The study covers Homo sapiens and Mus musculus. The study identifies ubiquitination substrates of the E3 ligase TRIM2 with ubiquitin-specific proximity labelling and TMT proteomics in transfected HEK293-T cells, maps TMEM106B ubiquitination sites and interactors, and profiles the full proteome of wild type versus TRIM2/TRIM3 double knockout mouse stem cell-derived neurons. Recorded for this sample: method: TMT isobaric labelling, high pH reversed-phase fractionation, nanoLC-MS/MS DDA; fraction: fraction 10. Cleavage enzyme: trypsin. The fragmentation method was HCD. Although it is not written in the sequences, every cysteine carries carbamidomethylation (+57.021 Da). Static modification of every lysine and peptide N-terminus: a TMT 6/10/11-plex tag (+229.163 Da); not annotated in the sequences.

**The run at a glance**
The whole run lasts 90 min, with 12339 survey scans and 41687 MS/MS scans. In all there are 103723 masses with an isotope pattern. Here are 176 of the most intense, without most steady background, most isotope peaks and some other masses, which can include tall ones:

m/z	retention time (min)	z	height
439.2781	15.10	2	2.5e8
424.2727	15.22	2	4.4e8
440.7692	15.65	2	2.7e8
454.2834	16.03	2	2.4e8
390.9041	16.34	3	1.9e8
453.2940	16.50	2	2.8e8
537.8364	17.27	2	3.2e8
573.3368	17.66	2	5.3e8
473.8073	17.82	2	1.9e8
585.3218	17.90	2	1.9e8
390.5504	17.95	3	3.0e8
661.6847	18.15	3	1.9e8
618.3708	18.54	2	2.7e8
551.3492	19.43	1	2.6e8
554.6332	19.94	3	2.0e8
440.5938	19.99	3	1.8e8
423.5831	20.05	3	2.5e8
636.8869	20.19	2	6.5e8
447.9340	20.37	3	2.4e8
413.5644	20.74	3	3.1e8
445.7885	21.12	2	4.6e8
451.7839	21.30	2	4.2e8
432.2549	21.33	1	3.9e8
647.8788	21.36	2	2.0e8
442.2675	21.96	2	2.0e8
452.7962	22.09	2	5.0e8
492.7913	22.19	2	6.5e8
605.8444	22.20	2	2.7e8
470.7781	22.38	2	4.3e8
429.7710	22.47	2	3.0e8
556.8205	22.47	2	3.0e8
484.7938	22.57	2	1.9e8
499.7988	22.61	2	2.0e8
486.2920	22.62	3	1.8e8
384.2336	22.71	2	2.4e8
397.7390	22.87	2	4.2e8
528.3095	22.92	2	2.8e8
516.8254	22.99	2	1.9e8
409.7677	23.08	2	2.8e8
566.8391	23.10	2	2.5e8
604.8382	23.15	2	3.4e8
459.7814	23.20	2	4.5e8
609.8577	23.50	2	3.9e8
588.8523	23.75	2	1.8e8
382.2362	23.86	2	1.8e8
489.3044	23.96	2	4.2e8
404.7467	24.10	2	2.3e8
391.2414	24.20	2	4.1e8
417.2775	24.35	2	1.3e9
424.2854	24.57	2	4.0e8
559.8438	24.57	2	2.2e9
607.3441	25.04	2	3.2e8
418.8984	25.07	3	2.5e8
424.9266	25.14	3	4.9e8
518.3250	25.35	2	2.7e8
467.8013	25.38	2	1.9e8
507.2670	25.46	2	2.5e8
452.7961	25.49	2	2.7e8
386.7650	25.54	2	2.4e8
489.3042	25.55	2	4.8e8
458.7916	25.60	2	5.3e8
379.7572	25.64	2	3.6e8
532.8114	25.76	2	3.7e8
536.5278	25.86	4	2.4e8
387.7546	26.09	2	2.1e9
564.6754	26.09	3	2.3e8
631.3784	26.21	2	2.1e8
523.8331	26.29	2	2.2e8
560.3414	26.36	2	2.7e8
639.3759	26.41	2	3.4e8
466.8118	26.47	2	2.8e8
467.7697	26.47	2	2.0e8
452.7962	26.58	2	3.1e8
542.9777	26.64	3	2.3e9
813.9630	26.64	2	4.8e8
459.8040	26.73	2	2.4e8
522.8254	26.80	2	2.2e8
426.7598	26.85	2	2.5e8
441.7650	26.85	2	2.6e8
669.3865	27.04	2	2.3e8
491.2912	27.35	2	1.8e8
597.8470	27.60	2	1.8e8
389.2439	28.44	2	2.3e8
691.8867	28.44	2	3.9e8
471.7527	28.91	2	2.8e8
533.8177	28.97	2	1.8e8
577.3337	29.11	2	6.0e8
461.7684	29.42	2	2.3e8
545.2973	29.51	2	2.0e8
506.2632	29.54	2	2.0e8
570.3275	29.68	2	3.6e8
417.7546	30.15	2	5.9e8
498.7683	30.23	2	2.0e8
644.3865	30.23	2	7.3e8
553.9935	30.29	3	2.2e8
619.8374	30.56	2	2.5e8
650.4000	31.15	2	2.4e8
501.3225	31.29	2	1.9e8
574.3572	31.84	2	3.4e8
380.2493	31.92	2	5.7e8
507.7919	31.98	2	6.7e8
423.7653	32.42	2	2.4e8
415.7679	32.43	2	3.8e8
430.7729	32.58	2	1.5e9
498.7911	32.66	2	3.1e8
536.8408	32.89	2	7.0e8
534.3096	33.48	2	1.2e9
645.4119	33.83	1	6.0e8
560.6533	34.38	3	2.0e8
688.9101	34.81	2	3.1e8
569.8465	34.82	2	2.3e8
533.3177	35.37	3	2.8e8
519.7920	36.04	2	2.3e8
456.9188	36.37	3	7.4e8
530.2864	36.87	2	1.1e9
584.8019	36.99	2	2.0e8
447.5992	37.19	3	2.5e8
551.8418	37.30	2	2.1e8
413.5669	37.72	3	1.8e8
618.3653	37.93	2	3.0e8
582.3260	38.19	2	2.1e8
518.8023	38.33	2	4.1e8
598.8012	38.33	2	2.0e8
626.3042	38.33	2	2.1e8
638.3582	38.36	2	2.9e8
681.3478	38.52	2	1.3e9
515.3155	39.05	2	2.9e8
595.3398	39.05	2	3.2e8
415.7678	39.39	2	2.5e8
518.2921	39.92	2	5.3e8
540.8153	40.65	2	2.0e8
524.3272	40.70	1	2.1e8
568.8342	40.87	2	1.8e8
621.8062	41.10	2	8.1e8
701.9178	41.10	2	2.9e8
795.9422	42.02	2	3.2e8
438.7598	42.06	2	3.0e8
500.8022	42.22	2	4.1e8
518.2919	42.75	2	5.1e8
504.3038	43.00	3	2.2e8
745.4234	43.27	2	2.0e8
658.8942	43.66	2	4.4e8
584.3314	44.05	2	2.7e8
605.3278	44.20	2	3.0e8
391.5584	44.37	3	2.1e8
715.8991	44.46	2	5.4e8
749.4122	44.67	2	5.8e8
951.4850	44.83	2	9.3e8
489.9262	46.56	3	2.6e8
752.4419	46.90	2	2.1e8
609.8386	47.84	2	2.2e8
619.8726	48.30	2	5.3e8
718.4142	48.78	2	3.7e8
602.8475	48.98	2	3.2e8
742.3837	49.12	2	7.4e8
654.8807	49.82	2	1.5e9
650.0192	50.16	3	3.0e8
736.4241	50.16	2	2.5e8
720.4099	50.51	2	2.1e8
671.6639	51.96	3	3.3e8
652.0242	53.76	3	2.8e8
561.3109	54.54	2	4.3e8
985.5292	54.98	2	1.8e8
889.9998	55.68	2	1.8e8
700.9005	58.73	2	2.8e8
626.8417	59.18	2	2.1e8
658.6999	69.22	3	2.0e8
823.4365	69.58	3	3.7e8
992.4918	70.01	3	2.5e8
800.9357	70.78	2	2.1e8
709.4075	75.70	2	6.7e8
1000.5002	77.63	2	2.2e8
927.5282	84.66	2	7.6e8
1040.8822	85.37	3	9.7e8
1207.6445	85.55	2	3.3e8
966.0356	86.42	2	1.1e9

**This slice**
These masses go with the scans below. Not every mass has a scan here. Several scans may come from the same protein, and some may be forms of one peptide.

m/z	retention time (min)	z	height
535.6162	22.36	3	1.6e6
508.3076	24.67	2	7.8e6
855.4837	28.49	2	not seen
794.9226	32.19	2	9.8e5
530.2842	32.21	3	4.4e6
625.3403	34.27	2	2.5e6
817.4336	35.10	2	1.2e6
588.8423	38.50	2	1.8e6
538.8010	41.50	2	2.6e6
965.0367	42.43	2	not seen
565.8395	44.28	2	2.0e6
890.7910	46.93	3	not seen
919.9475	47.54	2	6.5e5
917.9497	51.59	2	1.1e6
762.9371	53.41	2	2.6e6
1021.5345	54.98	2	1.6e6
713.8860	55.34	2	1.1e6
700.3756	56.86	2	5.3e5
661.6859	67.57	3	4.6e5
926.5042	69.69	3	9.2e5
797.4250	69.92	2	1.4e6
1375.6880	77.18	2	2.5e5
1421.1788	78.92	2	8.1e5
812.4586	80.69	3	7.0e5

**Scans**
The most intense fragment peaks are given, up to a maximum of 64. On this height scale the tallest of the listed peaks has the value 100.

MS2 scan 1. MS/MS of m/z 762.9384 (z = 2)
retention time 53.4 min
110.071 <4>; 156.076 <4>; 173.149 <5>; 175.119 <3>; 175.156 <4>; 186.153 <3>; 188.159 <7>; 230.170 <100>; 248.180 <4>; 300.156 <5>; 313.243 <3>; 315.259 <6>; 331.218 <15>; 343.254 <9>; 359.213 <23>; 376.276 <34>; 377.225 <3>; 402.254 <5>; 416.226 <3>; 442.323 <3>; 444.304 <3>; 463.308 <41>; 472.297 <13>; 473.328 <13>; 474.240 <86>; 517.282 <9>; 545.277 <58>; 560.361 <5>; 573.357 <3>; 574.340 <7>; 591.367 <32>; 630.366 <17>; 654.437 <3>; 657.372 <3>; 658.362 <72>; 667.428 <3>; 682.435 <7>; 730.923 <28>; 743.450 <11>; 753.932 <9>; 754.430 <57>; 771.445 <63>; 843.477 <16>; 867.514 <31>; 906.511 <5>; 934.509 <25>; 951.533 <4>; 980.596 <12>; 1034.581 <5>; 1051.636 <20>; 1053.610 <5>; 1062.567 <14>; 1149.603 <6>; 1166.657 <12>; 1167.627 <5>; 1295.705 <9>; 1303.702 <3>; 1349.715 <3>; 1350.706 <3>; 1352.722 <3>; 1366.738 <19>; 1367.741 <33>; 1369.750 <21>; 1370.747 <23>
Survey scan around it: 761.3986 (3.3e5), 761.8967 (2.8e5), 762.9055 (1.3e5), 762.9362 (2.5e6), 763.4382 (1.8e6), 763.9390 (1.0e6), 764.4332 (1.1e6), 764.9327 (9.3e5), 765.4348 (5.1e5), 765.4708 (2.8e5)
Leading candidate: EDALLYQSK, 0.99
Source protein: Emerin (Emd, O08579)
Annotation:
* 230.170 = intact tag
* 300.156 = internal-DAL
* 331.218 = a1+
* 359.213 = b1+
* 376.276 = y1+
* 463.308 = y2+
* 474.240 = b2+
* 517.282 = a3+
* 545.277 = b3+
* 573.357 = y3-H2O+
* 574.340 = y3-NH3+
* 591.367 = y3+
* 630.366 = a4+
* 658.362 = b4+
* 743.450 = a5+
* 753.932 = precursor-H2O++
* 754.430 = y4+
* 771.445 = b5+
* 867.514 = y5+
* 906.511 = a6+
* 934.509 = b6+
* 980.596 = y6+
* 1051.636 = y7+
* 1062.567 = b7+
* 1149.603 = b8+
* 1166.657 = y8+

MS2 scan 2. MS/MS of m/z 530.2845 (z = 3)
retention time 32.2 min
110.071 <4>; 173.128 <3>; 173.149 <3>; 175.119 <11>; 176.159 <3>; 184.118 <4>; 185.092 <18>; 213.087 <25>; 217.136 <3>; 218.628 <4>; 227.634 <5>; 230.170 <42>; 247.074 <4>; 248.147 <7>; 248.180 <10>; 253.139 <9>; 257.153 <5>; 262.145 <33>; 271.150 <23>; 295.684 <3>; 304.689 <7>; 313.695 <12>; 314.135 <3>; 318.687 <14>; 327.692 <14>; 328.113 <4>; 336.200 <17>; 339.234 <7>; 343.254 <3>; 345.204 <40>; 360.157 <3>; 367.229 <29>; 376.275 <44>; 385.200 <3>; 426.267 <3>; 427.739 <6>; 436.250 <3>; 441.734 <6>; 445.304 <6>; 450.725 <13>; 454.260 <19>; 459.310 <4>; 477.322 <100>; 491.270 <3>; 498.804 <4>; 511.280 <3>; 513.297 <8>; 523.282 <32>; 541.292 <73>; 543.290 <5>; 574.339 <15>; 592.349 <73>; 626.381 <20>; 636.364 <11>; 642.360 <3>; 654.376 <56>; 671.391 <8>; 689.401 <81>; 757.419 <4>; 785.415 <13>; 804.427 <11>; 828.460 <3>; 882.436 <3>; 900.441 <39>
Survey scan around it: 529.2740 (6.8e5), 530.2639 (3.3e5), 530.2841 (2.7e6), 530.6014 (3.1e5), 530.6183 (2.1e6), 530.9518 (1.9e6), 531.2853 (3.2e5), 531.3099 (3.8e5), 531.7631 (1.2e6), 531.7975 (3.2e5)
Leading candidate: HSSLMDPDTK, 0.99
Source protein: Actin-related protein 2/3 complex subunit 3 (Arpc3, Q9JM76)
Annotation:
* 110.071 = imm H
* 184.118 = b1++
* 185.092 = internal-DP-CO
* 213.087 = internal-DP
* 218.628 = b2-H2O++
* 227.634 = b2++
* 230.170 = intact tag
* 247.074 = internal-MD
* 262.145 = b3-H2O++
* 271.150 = b3++
* 314.135 = internal-PDT
* 318.687 = b4-H2O++
* 327.692 = b4++
* 328.113 = internal-DPD
* 336.200 = y4-H2O++
* 339.234 = a1+
* 345.204 = y4++
* 360.157 = internal-LMD
* 367.229 = b1+
* 376.275 = y1+
* 426.267 = a2+
* 436.250 = b2-H2O+
* 450.725 = b6++
* 454.260 = b2+
* 459.310 = y2-H2O+
* 477.322 = y2+
* 513.297 = a3+
* 523.282 = b3-H2O+
* 541.292 = b3+
* 574.339 = y3-H2O+
* 592.349 = y3+
* 626.381 = a4+
* 636.364 = b4-H2O+
* 654.376 = b4+
* 671.391 = y4-H2O+
* 689.401 = y4+
* 757.419 = a5+
* 785.415 = b5+
* 804.427 = y5+
* 882.436 = b6-H2O+
* 900.441 = b6+

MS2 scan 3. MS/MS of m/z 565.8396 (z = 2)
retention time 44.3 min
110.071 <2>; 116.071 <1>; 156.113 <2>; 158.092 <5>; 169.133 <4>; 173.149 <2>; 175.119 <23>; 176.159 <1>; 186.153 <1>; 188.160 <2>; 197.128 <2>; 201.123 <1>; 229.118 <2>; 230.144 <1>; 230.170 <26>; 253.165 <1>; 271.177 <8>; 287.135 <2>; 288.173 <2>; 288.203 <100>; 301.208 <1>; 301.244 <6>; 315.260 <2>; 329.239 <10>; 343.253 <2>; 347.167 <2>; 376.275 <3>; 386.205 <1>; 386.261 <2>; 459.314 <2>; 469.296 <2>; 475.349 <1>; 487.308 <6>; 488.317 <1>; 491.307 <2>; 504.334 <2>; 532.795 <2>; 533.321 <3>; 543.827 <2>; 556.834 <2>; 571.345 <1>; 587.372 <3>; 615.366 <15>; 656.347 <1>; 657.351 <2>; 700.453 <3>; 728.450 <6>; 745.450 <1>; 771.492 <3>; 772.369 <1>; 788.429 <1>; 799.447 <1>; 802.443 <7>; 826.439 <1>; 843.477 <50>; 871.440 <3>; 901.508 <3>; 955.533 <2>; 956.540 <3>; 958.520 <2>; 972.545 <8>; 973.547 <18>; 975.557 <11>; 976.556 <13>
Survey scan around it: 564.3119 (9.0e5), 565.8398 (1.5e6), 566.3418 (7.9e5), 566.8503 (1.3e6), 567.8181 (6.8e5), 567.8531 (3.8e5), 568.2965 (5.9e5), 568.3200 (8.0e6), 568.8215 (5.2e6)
Leading candidate: VGTQIDLR, 0.99
Source protein: Cell division control protein 42 homolog (Cdc42, P60766)
Annotation:
* 158.092 = y1-NH3+
* 175.119 = y1+
* 201.123 = internal-ID-CO
* 229.118 = internal-ID
* 230.170 = intact tag
* 271.177 = y2-NH3+
* 287.135 = internal-GTQ
* 288.203 = y2+
* 301.244 = a1+
* 329.239 = b1+
* 386.205 = y3-NH3+
* 386.261 = b2+
* 459.314 = a3+
* 469.296 = b3-H2O+
* 487.308 = b3+
* 556.834 = precursor-H2O++
* 587.372 = a4+
* 615.366 = b4+
* 700.453 = a5+
* 728.450 = b5+
* 802.443 = y7+
* 843.477 = b6+

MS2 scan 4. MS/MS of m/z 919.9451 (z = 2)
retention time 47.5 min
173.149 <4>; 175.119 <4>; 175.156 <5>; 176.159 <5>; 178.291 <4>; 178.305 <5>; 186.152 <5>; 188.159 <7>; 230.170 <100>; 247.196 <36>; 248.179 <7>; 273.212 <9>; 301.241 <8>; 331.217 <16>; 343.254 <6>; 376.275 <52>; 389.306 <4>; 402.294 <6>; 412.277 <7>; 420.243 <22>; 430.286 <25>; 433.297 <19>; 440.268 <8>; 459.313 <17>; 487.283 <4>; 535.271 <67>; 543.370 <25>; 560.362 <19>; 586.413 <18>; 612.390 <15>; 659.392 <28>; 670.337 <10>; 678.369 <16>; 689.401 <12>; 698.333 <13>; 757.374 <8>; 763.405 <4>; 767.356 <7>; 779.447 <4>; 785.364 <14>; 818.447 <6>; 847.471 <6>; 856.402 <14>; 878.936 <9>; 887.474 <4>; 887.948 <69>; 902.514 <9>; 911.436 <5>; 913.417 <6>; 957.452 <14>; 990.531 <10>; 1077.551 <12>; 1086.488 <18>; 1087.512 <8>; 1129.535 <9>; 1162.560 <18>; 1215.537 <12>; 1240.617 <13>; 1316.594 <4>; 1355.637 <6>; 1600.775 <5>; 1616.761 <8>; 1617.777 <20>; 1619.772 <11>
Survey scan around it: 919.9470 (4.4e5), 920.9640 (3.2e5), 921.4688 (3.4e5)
Leading candidate: W(kyn)DYSATEETM(ox)K, 0.90
Source protein: Lariat debranching enzyme (Dbr1, Q923B1)
Annotation:
* 230.170 = intact tag
* 376.275 = y1+
* 420.243 = b1+
* 459.313 = y2-CH4SO+
* 535.271 = b2+
* 560.362 = y3-CH4SO+
* 670.337 = a3+
* 689.401 = y4-CH4SO+
* 698.333 = b3+
* 757.374 = a4+
* 767.356 = b4-H2O+
* 785.364 = b4+
* 818.447 = y5-CH4SO+
* 856.402 = b5+
* 887.948 = precursor-CH4SO++
* 911.436 = precursor-NH3++
* 957.452 = b6+
* 990.531 = y7-CH4SO+
* 1086.488 = b7+
* 1215.537 = b8+
* 1240.617 = y9-CH4SO+
* 1316.594 = b9+

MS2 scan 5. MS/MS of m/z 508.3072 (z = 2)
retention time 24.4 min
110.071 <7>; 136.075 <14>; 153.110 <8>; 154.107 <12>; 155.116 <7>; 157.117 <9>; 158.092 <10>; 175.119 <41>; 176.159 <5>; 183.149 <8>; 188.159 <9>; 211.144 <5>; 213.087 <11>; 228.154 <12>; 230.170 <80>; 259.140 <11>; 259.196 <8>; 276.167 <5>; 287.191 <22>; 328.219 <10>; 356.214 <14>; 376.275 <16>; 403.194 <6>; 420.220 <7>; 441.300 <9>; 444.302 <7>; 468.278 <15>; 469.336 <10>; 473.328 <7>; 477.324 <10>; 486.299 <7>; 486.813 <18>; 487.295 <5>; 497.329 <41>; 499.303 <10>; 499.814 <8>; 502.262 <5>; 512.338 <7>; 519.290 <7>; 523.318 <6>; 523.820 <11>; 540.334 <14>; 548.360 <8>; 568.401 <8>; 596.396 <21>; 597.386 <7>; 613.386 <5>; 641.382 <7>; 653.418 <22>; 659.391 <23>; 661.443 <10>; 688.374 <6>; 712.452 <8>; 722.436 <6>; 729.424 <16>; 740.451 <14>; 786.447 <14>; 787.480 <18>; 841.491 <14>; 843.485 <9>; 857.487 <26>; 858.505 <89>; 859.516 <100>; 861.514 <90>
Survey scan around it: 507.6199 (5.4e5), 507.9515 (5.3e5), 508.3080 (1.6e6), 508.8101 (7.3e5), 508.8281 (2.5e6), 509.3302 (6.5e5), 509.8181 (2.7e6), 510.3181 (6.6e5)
Leading candidate: GPIVGSTR, 0.99
Source protein: Emerin (Emd, O08579)
Annotation:
* 158.092 = y1-NH3+
* 175.119 = y1+
* 230.170 = intact tag
* 259.140 = y2-NH3+
* 259.196 = a1+
* 276.167 = y2+
* 287.191 = b1+
* 356.214 = y7-H2O++
* 403.194 = y4-NH3+
* 420.220 = y4+
* 469.336 = a3+
* 497.329 = b3+
* 499.303 = precursor-H2O++
* 502.262 = y5-NH3+
* 519.290 = y5+
* 568.401 = a4+
* 596.396 = b4+
* 653.418 = b5+
* 712.452 = a6+
* 722.436 = b6-H2O+
* 729.424 = y7+
* 740.451 = b6+
* 841.491 = b7+

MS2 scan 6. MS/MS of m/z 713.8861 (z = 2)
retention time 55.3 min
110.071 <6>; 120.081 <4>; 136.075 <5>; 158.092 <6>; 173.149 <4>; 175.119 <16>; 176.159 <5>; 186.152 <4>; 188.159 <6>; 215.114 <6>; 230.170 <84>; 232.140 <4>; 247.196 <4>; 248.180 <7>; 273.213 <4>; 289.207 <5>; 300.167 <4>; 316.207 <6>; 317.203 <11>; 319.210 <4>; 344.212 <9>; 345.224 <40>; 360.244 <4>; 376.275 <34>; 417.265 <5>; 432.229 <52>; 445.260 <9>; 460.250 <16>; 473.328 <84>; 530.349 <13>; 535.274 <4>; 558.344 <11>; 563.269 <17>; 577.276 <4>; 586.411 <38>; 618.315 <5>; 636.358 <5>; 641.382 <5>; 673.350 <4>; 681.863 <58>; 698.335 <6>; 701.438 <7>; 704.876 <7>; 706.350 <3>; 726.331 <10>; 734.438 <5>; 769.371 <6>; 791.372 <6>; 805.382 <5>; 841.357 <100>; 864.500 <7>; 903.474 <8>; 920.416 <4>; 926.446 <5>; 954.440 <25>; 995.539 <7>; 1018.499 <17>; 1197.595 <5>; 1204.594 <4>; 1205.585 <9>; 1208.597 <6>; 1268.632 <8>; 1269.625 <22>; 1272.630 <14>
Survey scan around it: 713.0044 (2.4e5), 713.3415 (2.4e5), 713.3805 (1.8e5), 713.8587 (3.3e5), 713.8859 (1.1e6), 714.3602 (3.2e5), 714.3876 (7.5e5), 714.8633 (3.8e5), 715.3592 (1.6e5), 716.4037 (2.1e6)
Leading candidate: SDMYDLPK, 0.99
Source protein: Emerin (Emd, O08579)
Annotation:
* 136.075 = imm Y
* 230.170 = intact tag
* 289.207 = a1+
* 317.203 = b1+
* 376.275 = y1+
* 432.229 = b2+
* 473.328 = y2+
* 535.274 = a3+
* 563.269 = b3+
* 586.411 = y3+
* 698.335 = a4+
* 701.438 = y4+
* 704.876 = precursor-H2O++
* 726.331 = b4+
* 841.357 = b5+
* 864.500 = y5+
* 926.446 = a6+
* 954.440 = b6+
* 995.539 = y6+

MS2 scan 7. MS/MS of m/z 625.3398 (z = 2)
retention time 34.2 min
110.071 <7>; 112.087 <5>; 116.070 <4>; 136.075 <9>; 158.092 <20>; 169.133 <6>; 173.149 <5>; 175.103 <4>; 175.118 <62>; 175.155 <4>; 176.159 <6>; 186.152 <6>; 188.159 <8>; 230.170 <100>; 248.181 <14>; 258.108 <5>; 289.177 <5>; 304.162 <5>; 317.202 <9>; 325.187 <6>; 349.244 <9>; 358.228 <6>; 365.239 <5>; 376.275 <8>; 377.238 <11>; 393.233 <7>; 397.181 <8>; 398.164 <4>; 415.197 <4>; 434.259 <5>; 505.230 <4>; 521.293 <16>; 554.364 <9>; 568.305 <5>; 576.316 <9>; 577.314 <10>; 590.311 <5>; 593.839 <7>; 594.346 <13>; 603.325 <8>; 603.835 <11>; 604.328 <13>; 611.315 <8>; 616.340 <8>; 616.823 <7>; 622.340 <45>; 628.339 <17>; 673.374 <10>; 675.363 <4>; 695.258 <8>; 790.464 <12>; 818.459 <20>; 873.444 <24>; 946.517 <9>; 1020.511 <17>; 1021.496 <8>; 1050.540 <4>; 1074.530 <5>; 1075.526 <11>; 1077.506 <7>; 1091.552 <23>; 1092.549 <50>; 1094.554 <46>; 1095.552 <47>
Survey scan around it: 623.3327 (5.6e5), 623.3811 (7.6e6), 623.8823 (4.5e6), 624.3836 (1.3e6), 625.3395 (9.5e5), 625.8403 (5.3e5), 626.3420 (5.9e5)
Leading candidate: FGSTPVQER, 0.99
Source protein: Pantetheinase (Vnn1, Q9Z0K8)
Annotation:
* 112.087 = imm R-NH3
* 158.092 = y1-NH3+
* 175.118 = y1+
* 230.170 = intact tag
* 304.162 = y2+
* 325.187 = internal-PVQ
* 349.244 = a1+
* 377.238 = b1+
* 415.197 = y3-NH3+
* 434.259 = b2+
* 521.293 = b3+
* 594.346 = a4+
* 604.328 = b4-H2O+
* 611.315 = y5-NH3+
* 616.340 = precursor-H2O++
* 616.823 = precursor-NH3++
* 622.340 = b4+
* 628.339 = y5+
* 790.464 = a6+
* 818.459 = b6+
* 873.444 = y8+
* 946.517 = b7+

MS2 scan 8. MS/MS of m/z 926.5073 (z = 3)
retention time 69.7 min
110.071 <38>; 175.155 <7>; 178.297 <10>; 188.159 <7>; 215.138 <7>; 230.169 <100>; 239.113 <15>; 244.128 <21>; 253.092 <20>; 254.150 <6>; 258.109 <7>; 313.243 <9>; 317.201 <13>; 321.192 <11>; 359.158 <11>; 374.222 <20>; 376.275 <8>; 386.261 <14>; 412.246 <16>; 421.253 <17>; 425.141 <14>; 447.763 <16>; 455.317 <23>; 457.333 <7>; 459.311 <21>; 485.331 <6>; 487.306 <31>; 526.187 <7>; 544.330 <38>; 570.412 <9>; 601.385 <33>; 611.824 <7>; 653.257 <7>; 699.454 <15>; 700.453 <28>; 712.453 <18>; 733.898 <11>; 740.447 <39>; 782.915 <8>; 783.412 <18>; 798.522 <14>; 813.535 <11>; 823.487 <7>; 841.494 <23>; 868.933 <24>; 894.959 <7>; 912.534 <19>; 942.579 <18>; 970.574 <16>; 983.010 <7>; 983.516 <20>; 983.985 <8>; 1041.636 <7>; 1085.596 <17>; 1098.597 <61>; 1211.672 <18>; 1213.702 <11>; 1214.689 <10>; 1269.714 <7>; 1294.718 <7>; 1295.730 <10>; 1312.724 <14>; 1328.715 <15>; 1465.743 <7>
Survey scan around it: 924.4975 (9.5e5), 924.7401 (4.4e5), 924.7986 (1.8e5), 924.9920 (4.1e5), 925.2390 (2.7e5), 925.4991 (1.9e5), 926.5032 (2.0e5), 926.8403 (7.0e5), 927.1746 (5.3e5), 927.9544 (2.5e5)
Leading candidate: no confident match

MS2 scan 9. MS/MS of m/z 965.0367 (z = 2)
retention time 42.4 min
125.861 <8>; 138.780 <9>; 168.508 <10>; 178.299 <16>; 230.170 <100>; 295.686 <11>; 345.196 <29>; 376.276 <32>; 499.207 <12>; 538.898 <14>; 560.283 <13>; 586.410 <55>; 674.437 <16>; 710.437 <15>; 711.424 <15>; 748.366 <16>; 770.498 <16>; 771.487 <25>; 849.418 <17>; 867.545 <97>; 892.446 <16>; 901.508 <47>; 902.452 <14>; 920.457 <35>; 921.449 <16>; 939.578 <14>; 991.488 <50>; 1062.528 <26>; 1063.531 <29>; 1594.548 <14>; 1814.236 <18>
Leading candidate: DTNSTTAAAPPSPLK, 0.99
Source protein: Ras-responsive element-binding protein 1 (Rreb1, Q3UH06)
Annotation:
* 230.170 = intact tag
* 345.196 = b1+
* 376.276 = y1+
* 560.283 = b3+
* 586.410 = y3+
* 748.366 = b5+
* 770.498 = y5+
* 849.418 = b6+
* 867.545 = y6+
* 902.452 = b7-H2O+
* 920.457 = b7+
* 991.488 = b8+
* 1062.528 = b9+
* 1063.531 = b9+ isotope

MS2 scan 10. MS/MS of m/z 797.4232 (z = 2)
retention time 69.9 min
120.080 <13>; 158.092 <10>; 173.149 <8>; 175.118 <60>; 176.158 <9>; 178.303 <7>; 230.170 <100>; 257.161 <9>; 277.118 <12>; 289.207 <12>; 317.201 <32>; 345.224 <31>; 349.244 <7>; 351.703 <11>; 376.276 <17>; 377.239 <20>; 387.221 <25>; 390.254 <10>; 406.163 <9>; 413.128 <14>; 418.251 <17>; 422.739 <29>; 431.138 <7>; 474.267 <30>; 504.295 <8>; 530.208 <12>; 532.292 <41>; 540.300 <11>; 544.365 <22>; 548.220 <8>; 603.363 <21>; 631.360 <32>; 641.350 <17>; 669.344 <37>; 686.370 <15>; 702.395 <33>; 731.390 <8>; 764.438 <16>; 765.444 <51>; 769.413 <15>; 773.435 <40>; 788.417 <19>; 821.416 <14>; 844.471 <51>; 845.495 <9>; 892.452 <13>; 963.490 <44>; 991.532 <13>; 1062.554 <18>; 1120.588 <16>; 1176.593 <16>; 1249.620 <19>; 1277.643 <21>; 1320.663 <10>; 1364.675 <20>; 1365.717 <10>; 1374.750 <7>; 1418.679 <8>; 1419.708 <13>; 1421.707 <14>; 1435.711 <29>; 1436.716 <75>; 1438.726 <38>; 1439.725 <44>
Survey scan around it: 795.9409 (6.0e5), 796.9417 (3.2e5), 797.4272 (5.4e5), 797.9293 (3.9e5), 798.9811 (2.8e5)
Leading candidate: STNVAAAFEEAVR, 0.99
Source protein: Ras-related protein Rab-9A (Rab9a, Q9R0M6)
Annotation:
* 120.080 = imm F
* 158.092 = y1-NH3+
* 175.118 = y1+
* 230.170 = intact tag
* 257.161 = y2-NH3+
* 277.118 = internal-FE
* 289.207 = a1+
* 317.201 = b1+
* 345.224 = y3+
* 390.254 = a2+
* 406.163 = internal-FEE
* 418.251 = b2+
* 474.267 = y4+
* 504.295 = a3+
* 532.292 = b3+
* 603.363 = a4+
* 631.360 = b4+
* 702.395 = b5+
* 773.435 = b6+
* 788.417 = precursor-H2O++
* 821.416 = y7+
* 844.471 = b7+
* 892.452 = y8+
* 963.490 = y9+
* 991.532 = b8+
* 1062.554 = y10+
* 1120.588 = b9+
* 1176.593 = y11+
* 1249.620 = b10+
* 1277.643 = y12+
* 1320.663 = b11+

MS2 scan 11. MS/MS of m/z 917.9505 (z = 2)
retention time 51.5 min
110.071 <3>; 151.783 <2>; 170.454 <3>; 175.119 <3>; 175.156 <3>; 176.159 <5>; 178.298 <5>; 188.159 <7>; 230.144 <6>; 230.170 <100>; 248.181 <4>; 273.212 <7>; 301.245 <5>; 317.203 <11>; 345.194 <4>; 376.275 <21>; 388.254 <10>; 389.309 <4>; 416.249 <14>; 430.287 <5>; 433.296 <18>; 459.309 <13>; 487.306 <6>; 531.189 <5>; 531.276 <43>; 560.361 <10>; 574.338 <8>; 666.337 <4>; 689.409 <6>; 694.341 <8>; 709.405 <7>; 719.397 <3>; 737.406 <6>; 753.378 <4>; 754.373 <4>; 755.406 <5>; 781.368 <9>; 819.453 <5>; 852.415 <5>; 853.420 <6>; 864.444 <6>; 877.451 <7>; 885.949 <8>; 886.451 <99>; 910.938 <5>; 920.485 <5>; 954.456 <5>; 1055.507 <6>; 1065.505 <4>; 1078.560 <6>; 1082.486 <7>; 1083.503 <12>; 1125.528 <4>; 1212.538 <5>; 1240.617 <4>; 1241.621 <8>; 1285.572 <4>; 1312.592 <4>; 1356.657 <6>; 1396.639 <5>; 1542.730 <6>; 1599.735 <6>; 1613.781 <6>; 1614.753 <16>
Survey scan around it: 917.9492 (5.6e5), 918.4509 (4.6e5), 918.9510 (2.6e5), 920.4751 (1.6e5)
Compared with scan 4, the neutral mass is about 3.99 Da lighter. The peaks in common include that scan's y1+. Moved by the same mass: that scan's b1+ to 416.249, b2+ to 531.276, b3+ to 694.341, b4+ to 781.368, b5+ to 852.415.
Leading candidate: WDYSATEETM(ox)K, 0.99
Source protein: Lariat debranching enzyme (Dbr1, Q923B1)
Annotation:
* 230.170 = intact tag
* 376.275 = y1+
* 388.254 = a1+
* 416.249 = b1+
* 459.309 = y2-CH4SO+
* 531.276 = b2+
* 560.361 = y3-CH4SO+
* 666.337 = a3+
* 694.341 = b3+
* 753.378 = a4+
* 781.368 = b4+
* 852.415 = b5+
* 864.444 = y5-H2O+
* 885.949 = precursor-CH4SO++
* 1082.486 = b7+
* 1240.617 = y9-CH4SO+
* 1312.592 = b9+

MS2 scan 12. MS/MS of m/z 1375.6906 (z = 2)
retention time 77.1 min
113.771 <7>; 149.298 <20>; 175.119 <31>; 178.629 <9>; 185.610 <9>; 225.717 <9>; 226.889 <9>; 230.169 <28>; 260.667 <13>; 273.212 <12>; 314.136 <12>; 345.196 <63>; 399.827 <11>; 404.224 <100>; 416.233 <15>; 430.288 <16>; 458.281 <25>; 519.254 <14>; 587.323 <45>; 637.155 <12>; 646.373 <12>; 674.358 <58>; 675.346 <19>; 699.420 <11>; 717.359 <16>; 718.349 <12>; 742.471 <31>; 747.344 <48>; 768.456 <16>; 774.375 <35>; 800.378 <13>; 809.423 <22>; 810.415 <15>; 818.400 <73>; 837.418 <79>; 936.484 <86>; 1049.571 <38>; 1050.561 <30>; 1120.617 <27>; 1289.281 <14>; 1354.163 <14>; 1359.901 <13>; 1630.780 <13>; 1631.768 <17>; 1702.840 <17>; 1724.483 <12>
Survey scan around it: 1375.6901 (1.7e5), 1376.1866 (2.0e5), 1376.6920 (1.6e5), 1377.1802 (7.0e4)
Leading candidate: DIESYVLATNSGLGPADTPTDAASR, 0.99
Source protein: Ras-responsive element-binding protein 1 (Rreb1, Q3UH06)
Annotation:
* 175.119 = y1+
* 230.169 = intact tag
* 314.136 = internal-DTP
* 345.196 = b1+
* 404.224 = y4+
* 430.288 = a2+
* 458.281 = b2+
* 519.254 = y5+
* 587.323 = b3+
* 674.358 = b4+
* 717.359 = y7+
* 809.423 = a5+
* 818.400 = y8+
* 837.418 = b5+
* 936.484 = b6+
* 1049.571 = b7+
* 1120.617 = b8+
* 1630.780 = y17+

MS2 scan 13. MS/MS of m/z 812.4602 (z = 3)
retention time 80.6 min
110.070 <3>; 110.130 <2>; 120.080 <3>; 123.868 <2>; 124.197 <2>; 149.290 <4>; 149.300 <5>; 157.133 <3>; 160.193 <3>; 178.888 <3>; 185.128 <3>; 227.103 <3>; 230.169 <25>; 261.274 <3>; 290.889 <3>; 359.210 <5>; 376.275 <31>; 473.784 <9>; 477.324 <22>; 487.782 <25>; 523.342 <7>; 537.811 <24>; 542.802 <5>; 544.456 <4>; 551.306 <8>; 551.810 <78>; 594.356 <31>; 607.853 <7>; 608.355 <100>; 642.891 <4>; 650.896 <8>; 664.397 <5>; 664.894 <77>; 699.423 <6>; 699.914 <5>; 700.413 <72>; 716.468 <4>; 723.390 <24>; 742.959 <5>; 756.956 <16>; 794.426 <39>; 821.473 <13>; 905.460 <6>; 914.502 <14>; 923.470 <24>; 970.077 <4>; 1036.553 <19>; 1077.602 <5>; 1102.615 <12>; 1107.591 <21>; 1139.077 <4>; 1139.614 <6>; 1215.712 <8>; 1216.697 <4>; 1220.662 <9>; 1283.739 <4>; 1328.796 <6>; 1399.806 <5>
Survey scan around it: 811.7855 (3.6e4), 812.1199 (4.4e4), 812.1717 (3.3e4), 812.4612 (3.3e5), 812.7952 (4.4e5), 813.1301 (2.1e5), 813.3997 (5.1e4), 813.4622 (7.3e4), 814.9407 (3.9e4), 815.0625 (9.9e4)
Leading candidate: EKEEQILALEADMTK, 0.99
Source protein: Angiomotin-like protein 2 (Amotl2, Q8K371)
Annotation:
* 157.133 = internal-LA-CO
* 185.128 = internal-LA
* 230.169 = intact tag
* 359.210 = b1+
* 376.275 = y1+
* 477.324 = y2+
* 487.782 = b4++
* 542.802 = b5-H2O++
* 551.810 = b5++
* 608.355 = y3+
* 664.894 = b7++
* 700.413 = b8++
* 716.468 = b2+
* 723.390 = y4+
* 756.956 = b9++
* 794.426 = y5+
* 821.473 = b10++
* 905.460 = y6-H2O+
* 914.502 = b12++
* 923.470 = y6+
* 1036.553 = y7+
* 1102.615 = b5+
* 1107.591 = y8+
* 1215.712 = b6+
* 1220.662 = y9+
* 1328.796 = b7+
* 1399.806 = b8+

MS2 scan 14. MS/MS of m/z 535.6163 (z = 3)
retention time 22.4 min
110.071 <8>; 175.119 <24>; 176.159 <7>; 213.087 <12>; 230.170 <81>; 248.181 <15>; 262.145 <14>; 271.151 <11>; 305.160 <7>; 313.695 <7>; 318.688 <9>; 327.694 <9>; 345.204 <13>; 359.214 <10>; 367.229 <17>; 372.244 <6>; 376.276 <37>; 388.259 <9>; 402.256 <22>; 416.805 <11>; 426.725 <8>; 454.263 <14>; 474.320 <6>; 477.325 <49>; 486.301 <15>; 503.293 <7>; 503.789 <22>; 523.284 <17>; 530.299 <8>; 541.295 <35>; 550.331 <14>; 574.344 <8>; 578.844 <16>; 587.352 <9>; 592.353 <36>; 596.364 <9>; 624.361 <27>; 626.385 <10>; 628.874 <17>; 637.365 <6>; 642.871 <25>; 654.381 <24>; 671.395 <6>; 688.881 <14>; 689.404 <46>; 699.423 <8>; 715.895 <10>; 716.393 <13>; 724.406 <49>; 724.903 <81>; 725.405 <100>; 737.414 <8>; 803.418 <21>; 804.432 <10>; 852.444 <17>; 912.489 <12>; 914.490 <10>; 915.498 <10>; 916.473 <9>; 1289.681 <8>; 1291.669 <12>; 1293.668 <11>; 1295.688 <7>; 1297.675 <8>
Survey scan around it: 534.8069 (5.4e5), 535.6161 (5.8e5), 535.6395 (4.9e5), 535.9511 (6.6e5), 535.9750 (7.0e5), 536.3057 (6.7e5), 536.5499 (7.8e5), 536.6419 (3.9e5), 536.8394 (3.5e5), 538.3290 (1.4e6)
Compared with scan 2, the neutral mass is about 16.00 Da heavier. Shared peaks include that scan's b4+, b4++, y1+, y2+, y3+, y4+, y4++ and y5+.
Leading candidate: HSSLM(ox)DPDTK, 0.99
Source protein: Actin-related protein 2/3 complex subunit 3 (Arpc3, Q9JM76)
Annotation:
* 110.071 = imm H
* 230.170 = intact tag
* 262.145 = b3-H2O++
* 271.151 = b3++
* 318.688 = b4-H2O++
* 327.694 = b4++
* 345.204 = y4++
* 367.229 = b1+
* 376.276 = y1+
* 454.263 = b2+
* 477.325 = y2+
* 523.284 = b3-H2O+
* 541.295 = b3+
* 574.344 = y3-H2O+
* 592.353 = y3+
* 626.385 = a4+
* 654.381 = b4+
* 671.395 = y4-H2O+
* 689.404 = y4+
* 737.414 = b5-CH4SO+
* 804.432 = y5+
* 852.444 = b6-CH4SO+

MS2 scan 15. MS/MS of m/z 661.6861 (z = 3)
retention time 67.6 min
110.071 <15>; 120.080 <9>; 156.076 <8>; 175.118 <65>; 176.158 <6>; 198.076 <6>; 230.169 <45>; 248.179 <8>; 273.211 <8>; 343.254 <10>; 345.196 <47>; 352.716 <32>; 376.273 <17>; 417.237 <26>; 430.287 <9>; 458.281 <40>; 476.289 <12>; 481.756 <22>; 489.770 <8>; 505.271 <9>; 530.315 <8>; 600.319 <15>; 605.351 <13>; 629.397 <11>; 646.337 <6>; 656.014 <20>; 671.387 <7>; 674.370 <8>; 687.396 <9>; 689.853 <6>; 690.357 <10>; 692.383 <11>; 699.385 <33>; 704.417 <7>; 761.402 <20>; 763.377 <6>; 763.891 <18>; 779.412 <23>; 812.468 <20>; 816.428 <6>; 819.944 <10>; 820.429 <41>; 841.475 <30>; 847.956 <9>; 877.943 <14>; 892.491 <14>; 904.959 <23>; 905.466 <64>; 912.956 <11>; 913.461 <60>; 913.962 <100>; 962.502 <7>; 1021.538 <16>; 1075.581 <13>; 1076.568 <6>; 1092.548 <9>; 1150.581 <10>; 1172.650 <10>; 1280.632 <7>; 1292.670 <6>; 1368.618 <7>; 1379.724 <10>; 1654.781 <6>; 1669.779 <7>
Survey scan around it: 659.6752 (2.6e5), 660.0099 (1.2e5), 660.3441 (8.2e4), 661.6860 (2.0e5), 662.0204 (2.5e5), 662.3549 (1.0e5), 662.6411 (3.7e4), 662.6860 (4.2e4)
Leading candidate: DIFSSLEEEGKDR, 0.99
Source protein: Emerin (Emd, O08579)
Annotation:
* 120.080 = imm F
* 175.118 = y1+
* 230.169 = intact tag
* 345.196 = b1+
* 352.716 = y4++
* 417.237 = y5++
* 430.287 = a2+
* 458.281 = b2+
* 481.756 = y6++
* 530.315 = internal-GKD
* 605.351 = b3+
* 629.397 = y3-H2O+
* 646.337 = y9++
* 656.014 = precursor-NH3+++
* 674.370 = b4-H2O+
* 687.396 = y4-NH3+
* 689.853 = y10++
* 692.383 = b4+
* 704.417 = y4+
* 761.402 = b5-H2O+
* 763.377 = y11++
* 779.412 = b5+
* 816.428 = y5-NH3+
* 892.491 = b6+
* 904.959 = b12++
* 962.502 = y6+
* 1021.538 = b7+
* 1150.581 = b8+

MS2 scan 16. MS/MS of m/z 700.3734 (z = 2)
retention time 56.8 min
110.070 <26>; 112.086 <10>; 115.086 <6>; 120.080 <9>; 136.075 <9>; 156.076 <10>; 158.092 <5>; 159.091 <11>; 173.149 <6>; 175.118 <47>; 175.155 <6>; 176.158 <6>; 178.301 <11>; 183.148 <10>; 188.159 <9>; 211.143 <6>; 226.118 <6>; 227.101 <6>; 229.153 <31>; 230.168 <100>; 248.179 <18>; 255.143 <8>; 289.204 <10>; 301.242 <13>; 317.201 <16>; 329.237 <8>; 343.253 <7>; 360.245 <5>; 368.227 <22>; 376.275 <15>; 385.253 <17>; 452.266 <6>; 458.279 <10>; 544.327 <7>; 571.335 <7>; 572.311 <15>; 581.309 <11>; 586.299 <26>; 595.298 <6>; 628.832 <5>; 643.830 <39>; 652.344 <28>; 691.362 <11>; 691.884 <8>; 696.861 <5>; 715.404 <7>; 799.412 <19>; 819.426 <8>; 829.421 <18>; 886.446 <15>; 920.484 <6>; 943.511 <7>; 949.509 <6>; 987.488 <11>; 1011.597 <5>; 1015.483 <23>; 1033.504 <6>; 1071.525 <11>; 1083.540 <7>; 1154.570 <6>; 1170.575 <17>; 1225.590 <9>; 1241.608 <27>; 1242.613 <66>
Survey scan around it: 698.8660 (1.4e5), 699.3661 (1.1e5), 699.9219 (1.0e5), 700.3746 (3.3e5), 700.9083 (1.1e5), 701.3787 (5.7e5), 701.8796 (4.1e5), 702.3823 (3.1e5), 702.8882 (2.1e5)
Leading candidate: SYTAFSERPL, 0.99
Source protein: F-box only protein 9 (Fbxo9, Q8BK06)
Annotation:
* 112.086 = imm R-NH3
* 120.080 = imm F
* 136.075 = imm Y
* 211.143 = y2-H2O+
* 229.153 = y2+
* 230.168 = intact tag
* 289.204 = a1+
* 317.201 = b1+
* 368.227 = y3-NH3+
* 385.253 = y3+
* 452.266 = a2+
* 581.309 = b3+
* 586.299 = b8++
* 652.344 = b4+
* 691.362 = precursor-H2O++
* 799.412 = b5+
* 819.426 = y7+
* 886.446 = b6+
* 920.484 = y8+
* 987.488 = a7+
* 1015.483 = b7+
* 1083.540 = y9+
* 1154.570 = b8-NH3+

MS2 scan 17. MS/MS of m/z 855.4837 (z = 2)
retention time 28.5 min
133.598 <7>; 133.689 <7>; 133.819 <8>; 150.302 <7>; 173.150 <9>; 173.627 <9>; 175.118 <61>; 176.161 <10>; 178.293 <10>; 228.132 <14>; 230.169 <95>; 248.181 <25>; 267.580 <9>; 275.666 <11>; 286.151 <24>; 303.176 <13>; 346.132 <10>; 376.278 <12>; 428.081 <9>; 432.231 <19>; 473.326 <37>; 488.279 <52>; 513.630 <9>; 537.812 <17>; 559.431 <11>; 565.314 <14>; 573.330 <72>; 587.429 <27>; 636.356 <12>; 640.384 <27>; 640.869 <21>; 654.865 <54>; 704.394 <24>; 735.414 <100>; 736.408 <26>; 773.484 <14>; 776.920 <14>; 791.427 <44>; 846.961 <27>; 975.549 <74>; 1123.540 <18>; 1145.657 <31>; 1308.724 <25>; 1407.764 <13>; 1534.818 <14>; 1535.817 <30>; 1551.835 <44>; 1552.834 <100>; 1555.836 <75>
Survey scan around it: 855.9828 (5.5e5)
Leading candidate: KGESDVAYVQR, 0.99
Source protein: Coiled-coil domain-containing protein 137 (Ccdc137, Q8R0K4)
Annotation:
* 175.118 = y1+
* 228.132 = internal-VQ
* 230.169 = intact tag
* 286.151 = y2-NH3+
* 303.176 = y2+
* 488.279 = b5++
* 537.812 = b6++
* 559.431 = a1+
* 565.314 = y4+
* 573.330 = b7++
* 587.429 = b1+
* 636.356 = y5+
* 654.865 = b8++
* 704.394 = b9++
* 735.414 = y6+
* 773.484 = b3+
* 846.961 = precursor-NH3++
* 975.549 = b5+
* 1123.540 = y10+
* 1145.657 = b7+
* 1308.724 = b8+
* 1407.764 = b9+
* 1535.817 = b10+

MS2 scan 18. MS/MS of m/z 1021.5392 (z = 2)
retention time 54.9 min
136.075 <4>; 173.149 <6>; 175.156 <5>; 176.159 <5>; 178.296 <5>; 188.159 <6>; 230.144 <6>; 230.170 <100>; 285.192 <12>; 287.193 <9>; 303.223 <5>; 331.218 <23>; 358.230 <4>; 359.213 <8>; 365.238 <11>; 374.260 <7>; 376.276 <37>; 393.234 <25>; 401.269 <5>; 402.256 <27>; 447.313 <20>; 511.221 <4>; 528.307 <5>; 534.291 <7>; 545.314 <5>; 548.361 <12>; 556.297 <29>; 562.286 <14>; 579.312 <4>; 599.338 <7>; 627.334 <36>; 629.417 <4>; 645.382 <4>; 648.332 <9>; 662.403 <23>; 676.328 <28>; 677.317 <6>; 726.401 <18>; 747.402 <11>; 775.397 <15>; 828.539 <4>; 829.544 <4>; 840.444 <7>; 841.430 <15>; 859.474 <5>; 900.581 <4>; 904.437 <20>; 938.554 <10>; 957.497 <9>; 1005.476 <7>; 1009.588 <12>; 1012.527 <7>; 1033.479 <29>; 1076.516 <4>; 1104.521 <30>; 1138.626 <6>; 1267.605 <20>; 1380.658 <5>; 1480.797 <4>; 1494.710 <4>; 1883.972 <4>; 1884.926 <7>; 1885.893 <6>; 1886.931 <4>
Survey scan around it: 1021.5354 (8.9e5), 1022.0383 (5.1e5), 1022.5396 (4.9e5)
Leading candidate: TACNVEEAYINTAK, 0.90
Source protein: Ras-related protein Rab-2B (Rab2b, P59279)
Annotation:
* 136.075 = imm Y
* 230.170 = intact tag
* 303.223 = a1+
* 331.218 = b1+
* 374.260 = a2+
* 376.276 = y1+
* 402.256 = b2+
* 447.313 = y2+
* 534.291 = a3+
* 548.361 = y3+
* 562.286 = b3+
* 645.382 = y4-NH3+
* 648.332 = a4+
* 662.403 = y4+
* 676.328 = b4+
* 747.402 = a5+
* 775.397 = b5+
* 904.437 = b6+
* 938.554 = y6+
* 1009.588 = y7+
* 1012.527 = precursor-H2O++
* 1033.479 = b7+
* 1104.521 = b8+
* 1138.626 = y8+
* 1380.658 = b10+
* 1480.797 = y11+
* 1494.710 = b11+

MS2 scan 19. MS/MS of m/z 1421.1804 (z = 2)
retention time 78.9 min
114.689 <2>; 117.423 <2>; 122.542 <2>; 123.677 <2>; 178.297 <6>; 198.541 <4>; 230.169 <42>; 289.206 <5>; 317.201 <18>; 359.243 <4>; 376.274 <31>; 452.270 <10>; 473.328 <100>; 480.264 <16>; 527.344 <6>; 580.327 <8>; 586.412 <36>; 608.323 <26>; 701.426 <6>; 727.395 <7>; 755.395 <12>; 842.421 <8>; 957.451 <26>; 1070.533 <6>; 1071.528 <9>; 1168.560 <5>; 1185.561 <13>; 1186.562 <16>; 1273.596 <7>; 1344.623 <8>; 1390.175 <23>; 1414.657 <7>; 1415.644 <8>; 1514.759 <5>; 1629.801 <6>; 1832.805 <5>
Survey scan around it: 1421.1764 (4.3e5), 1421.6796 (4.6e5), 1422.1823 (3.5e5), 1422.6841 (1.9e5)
Compared with scan 6, the neutral mass is about 1414.59 Da heavier. Shared peaks include scan 6's b1+, y1+, y2+ and y3+.
Leading candidate: SYQFSDLDSAAVDSDM(ox)YDLPK, 0.99
Source protein: Emerin (Emd, O08579)
Annotation:
* 230.169 = intact tag
* 289.206 = a1+
* 317.201 = b1+
* 376.274 = y1+
* 452.270 = a2+
* 473.328 = y2+
* 480.264 = b2+
* 580.327 = a3+
* 586.412 = y3+
* 608.323 = b3+
* 727.395 = a4+
* 755.395 = b4+
* 842.421 = b5+
* 957.451 = b6+
* 1070.533 = b7+
* 1185.561 = b8+
* 1186.562 = b8+ isotope
* 1414.657 = b11+

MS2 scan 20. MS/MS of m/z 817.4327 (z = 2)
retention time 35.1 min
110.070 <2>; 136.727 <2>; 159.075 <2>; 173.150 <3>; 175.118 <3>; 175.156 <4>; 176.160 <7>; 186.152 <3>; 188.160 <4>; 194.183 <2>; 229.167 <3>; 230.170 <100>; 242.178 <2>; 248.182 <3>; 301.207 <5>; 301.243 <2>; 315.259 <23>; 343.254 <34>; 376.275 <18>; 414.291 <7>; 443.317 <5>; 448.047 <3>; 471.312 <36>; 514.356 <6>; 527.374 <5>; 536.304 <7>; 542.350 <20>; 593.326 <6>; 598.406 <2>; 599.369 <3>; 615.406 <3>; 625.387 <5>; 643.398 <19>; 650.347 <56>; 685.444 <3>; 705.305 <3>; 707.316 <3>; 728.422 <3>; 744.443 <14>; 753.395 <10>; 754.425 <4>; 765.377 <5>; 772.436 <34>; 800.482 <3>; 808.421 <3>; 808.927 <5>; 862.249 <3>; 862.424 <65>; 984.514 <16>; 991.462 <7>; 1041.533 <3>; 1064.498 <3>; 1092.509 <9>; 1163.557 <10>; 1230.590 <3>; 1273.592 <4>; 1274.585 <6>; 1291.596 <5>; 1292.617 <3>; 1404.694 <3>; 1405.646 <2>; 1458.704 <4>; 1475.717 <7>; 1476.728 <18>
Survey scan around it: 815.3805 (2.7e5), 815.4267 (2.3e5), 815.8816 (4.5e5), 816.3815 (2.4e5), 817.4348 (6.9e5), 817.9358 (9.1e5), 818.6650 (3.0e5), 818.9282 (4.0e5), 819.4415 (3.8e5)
Leading candidate: LQATEPDGGCK, 0.99
Source protein: Cytochrome P450 26A1 (Cyp26a1, O55127)
Annotation:
* 230.170 = intact tag
* 315.259 = a1+
* 343.254 = b1+
* 376.275 = y1+
* 443.317 = a2+
* 471.312 = b2+
* 514.356 = a3+
* 536.304 = y2+
* 542.350 = b3+
* 593.326 = y3+
* 625.387 = b4-H2O+
* 643.398 = b4+
* 650.347 = y4+
* 744.443 = a5+
* 754.425 = b5-H2O+
* 765.377 = y5+
* 772.436 = b5+
* 808.421 = precursor-H2O++
* 808.927 = precursor-NH3++
* 862.424 = y6+
* 984.514 = b7+
* 991.462 = y7+
* 1041.533 = b8+
* 1092.509 = y8+
* 1163.557 = y9+
* 1273.592 = y10-H2O+
* 1274.585 = y10-NH3+
* 1291.596 = y10+

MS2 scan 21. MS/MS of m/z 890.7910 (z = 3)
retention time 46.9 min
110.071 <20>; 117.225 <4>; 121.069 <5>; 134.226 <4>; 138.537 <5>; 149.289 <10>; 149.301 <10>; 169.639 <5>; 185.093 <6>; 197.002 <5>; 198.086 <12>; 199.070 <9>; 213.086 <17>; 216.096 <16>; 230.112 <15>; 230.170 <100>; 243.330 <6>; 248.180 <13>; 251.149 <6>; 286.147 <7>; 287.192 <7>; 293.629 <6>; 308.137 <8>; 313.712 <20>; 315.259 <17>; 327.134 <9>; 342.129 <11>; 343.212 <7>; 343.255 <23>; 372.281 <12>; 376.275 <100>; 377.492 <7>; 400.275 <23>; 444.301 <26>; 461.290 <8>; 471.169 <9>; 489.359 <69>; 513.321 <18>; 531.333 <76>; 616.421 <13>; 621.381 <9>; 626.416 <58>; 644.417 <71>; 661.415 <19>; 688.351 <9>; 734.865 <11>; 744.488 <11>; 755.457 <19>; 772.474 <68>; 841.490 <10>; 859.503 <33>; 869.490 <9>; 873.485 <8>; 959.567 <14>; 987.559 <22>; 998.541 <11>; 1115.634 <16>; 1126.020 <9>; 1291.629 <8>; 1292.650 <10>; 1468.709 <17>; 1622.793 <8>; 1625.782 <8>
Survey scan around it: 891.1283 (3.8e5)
Leading candidate: ITSLQSQQSPDEEENEHLK, 0.99
Source protein: Cerebellar degeneration-related protein 2 (Cdr2, P97817)
Annotation:
* 110.071 = imm H
* 185.093 = internal-SP
* 198.086 = internal-QS-H2O
* 213.086 = internal-PD
* 216.096 = internal-QS
* 230.170 = intact tag
* 251.149 = internal-HL
* 313.712 = y3++
* 315.259 = a1+
* 342.129 = internal-PDE
* 343.255 = b1+
* 376.275 = y1+
* 444.301 = b2+
* 471.169 = internal-PDEE
* 489.359 = y2+
* 513.321 = b3-H2O+
* 531.333 = b3+
* 616.421 = a4+
* 626.416 = y3+
* 644.417 = b4+
* 734.865 = y10++
* 755.457 = y4+
* 772.474 = b5+
* 841.490 = b6-H2O+
* 859.503 = b6+
* 869.490 = y5+
* 959.567 = a7+
* 987.559 = b7+
* 998.541 = y6+
* 1115.634 = b8+
* 1468.709 = y10+

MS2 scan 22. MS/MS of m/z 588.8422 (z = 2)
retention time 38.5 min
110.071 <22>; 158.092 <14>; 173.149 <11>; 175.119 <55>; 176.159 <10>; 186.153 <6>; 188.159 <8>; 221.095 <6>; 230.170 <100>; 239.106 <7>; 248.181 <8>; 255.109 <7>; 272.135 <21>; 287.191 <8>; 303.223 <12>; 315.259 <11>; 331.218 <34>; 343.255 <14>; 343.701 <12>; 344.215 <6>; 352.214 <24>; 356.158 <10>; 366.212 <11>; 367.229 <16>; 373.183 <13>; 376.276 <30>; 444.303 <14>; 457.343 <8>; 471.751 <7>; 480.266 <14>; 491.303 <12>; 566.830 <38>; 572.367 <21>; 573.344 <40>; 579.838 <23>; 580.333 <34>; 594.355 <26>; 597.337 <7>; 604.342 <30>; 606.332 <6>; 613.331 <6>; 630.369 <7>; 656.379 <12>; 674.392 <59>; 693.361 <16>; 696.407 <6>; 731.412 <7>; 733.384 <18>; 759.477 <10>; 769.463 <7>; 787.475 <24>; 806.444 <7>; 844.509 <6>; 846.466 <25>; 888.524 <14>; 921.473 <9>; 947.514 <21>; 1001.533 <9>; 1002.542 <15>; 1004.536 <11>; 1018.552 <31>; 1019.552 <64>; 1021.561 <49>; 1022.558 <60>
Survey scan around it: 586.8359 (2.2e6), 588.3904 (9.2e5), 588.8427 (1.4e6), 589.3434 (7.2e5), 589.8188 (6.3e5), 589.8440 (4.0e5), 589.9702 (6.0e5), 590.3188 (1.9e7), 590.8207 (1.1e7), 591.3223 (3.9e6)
Leading candidate: TLETITNR, 0.99
Source protein: Sushi, von Willebrand factor type A, EGF and pentraxin domain-containing protein 1 (Svep1, A2AVA0)
Annotation:
* 158.092 = y1-NH3+
* 175.119 = y1+
* 230.170 = intact tag
* 272.135 = y2-NH3+
* 303.223 = a1+
* 331.218 = b1+
* 373.183 = y3-NH3+
* 444.303 = b2+
* 573.344 = b3+
* 579.838 = precursor-H2O++
* 580.333 = precursor-NH3++
* 604.342 = y5+
* 656.379 = b4-H2O+
* 674.392 = b4+
* 733.384 = y6+
* 759.477 = a5+
* 769.463 = b5-H2O+
* 787.475 = b5+
* 846.466 = y7+
* 888.524 = b6+

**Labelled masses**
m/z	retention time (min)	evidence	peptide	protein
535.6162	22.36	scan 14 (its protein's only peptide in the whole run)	HSSLM(ox)DPDTK	Arpc3 (rests on one peptide)
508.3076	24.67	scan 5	GPIVGSTR	Emd
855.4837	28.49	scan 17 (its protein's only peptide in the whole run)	KGESDVAYVQR	Ccdc137 (rests on one peptide)
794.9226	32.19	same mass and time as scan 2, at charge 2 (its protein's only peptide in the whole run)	HSSLMDPDTK	Arpc3 (rests on one peptide)
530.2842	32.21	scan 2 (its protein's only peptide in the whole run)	HSSLMDPDTK	Arpc3 (rests on one peptide)
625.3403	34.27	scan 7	FGSTPVQER	Vnn1
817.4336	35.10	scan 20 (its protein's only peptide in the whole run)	LQATEPDGGCK	Cyp26a1 (rests on one peptide)
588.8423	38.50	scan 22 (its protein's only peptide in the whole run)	TLETITNR	Svep1 (rests on one peptide)
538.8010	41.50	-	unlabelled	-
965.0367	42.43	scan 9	DTNSTTAAAPPSPLK	Rreb1
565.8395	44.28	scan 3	VGTQIDLR	Cdc42
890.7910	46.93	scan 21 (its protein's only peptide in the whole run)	ITSLQSQQSPDEEENEHLK	Cdr2 (rests on one peptide)
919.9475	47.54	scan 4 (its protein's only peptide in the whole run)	W(kyn)DYSATEETM(ox)K	Dbr1 (rests on one peptide)
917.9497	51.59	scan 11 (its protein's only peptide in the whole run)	WDYSATEETM(ox)K	Dbr1 (rests on one peptide)
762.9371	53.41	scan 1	EDALLYQSK	Emd
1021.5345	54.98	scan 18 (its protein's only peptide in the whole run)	TACNVEEAYINTAK	Rab2b (rests on one peptide)
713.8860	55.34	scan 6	SDMYDLPK	Emd
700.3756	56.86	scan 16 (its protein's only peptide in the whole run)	SYTAFSERPL	Fbxo9 (rests on one peptide)
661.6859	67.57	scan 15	DIFSSLEEEGKDR	Emd
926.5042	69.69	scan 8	unlabelled	-
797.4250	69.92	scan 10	STNVAAAFEEAVR	Rab9a
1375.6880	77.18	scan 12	DIESYVLATNSGLGPADTPTDAASR	Rreb1
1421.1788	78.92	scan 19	SYQFSDLDSAAVDSDM(ox)YDLPK	Emd
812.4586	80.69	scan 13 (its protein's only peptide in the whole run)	EKEEQILALEADMTK	Amotl2 (rests on one peptide)

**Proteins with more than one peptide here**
- Scans 1, 5, 6, 15 and 19: 5 peptides of Emerin (Emd, O08579). These scans cover residues 24-31, 59-79, 81-89 and 138-150 of its 259 residues.
- Scans 9 and 12: 2 peptides of Ras-responsive element-binding protein 1 (Rreb1, Q3UH06). These scans cover residues 150-164 and 818-842 of its 1700 residues.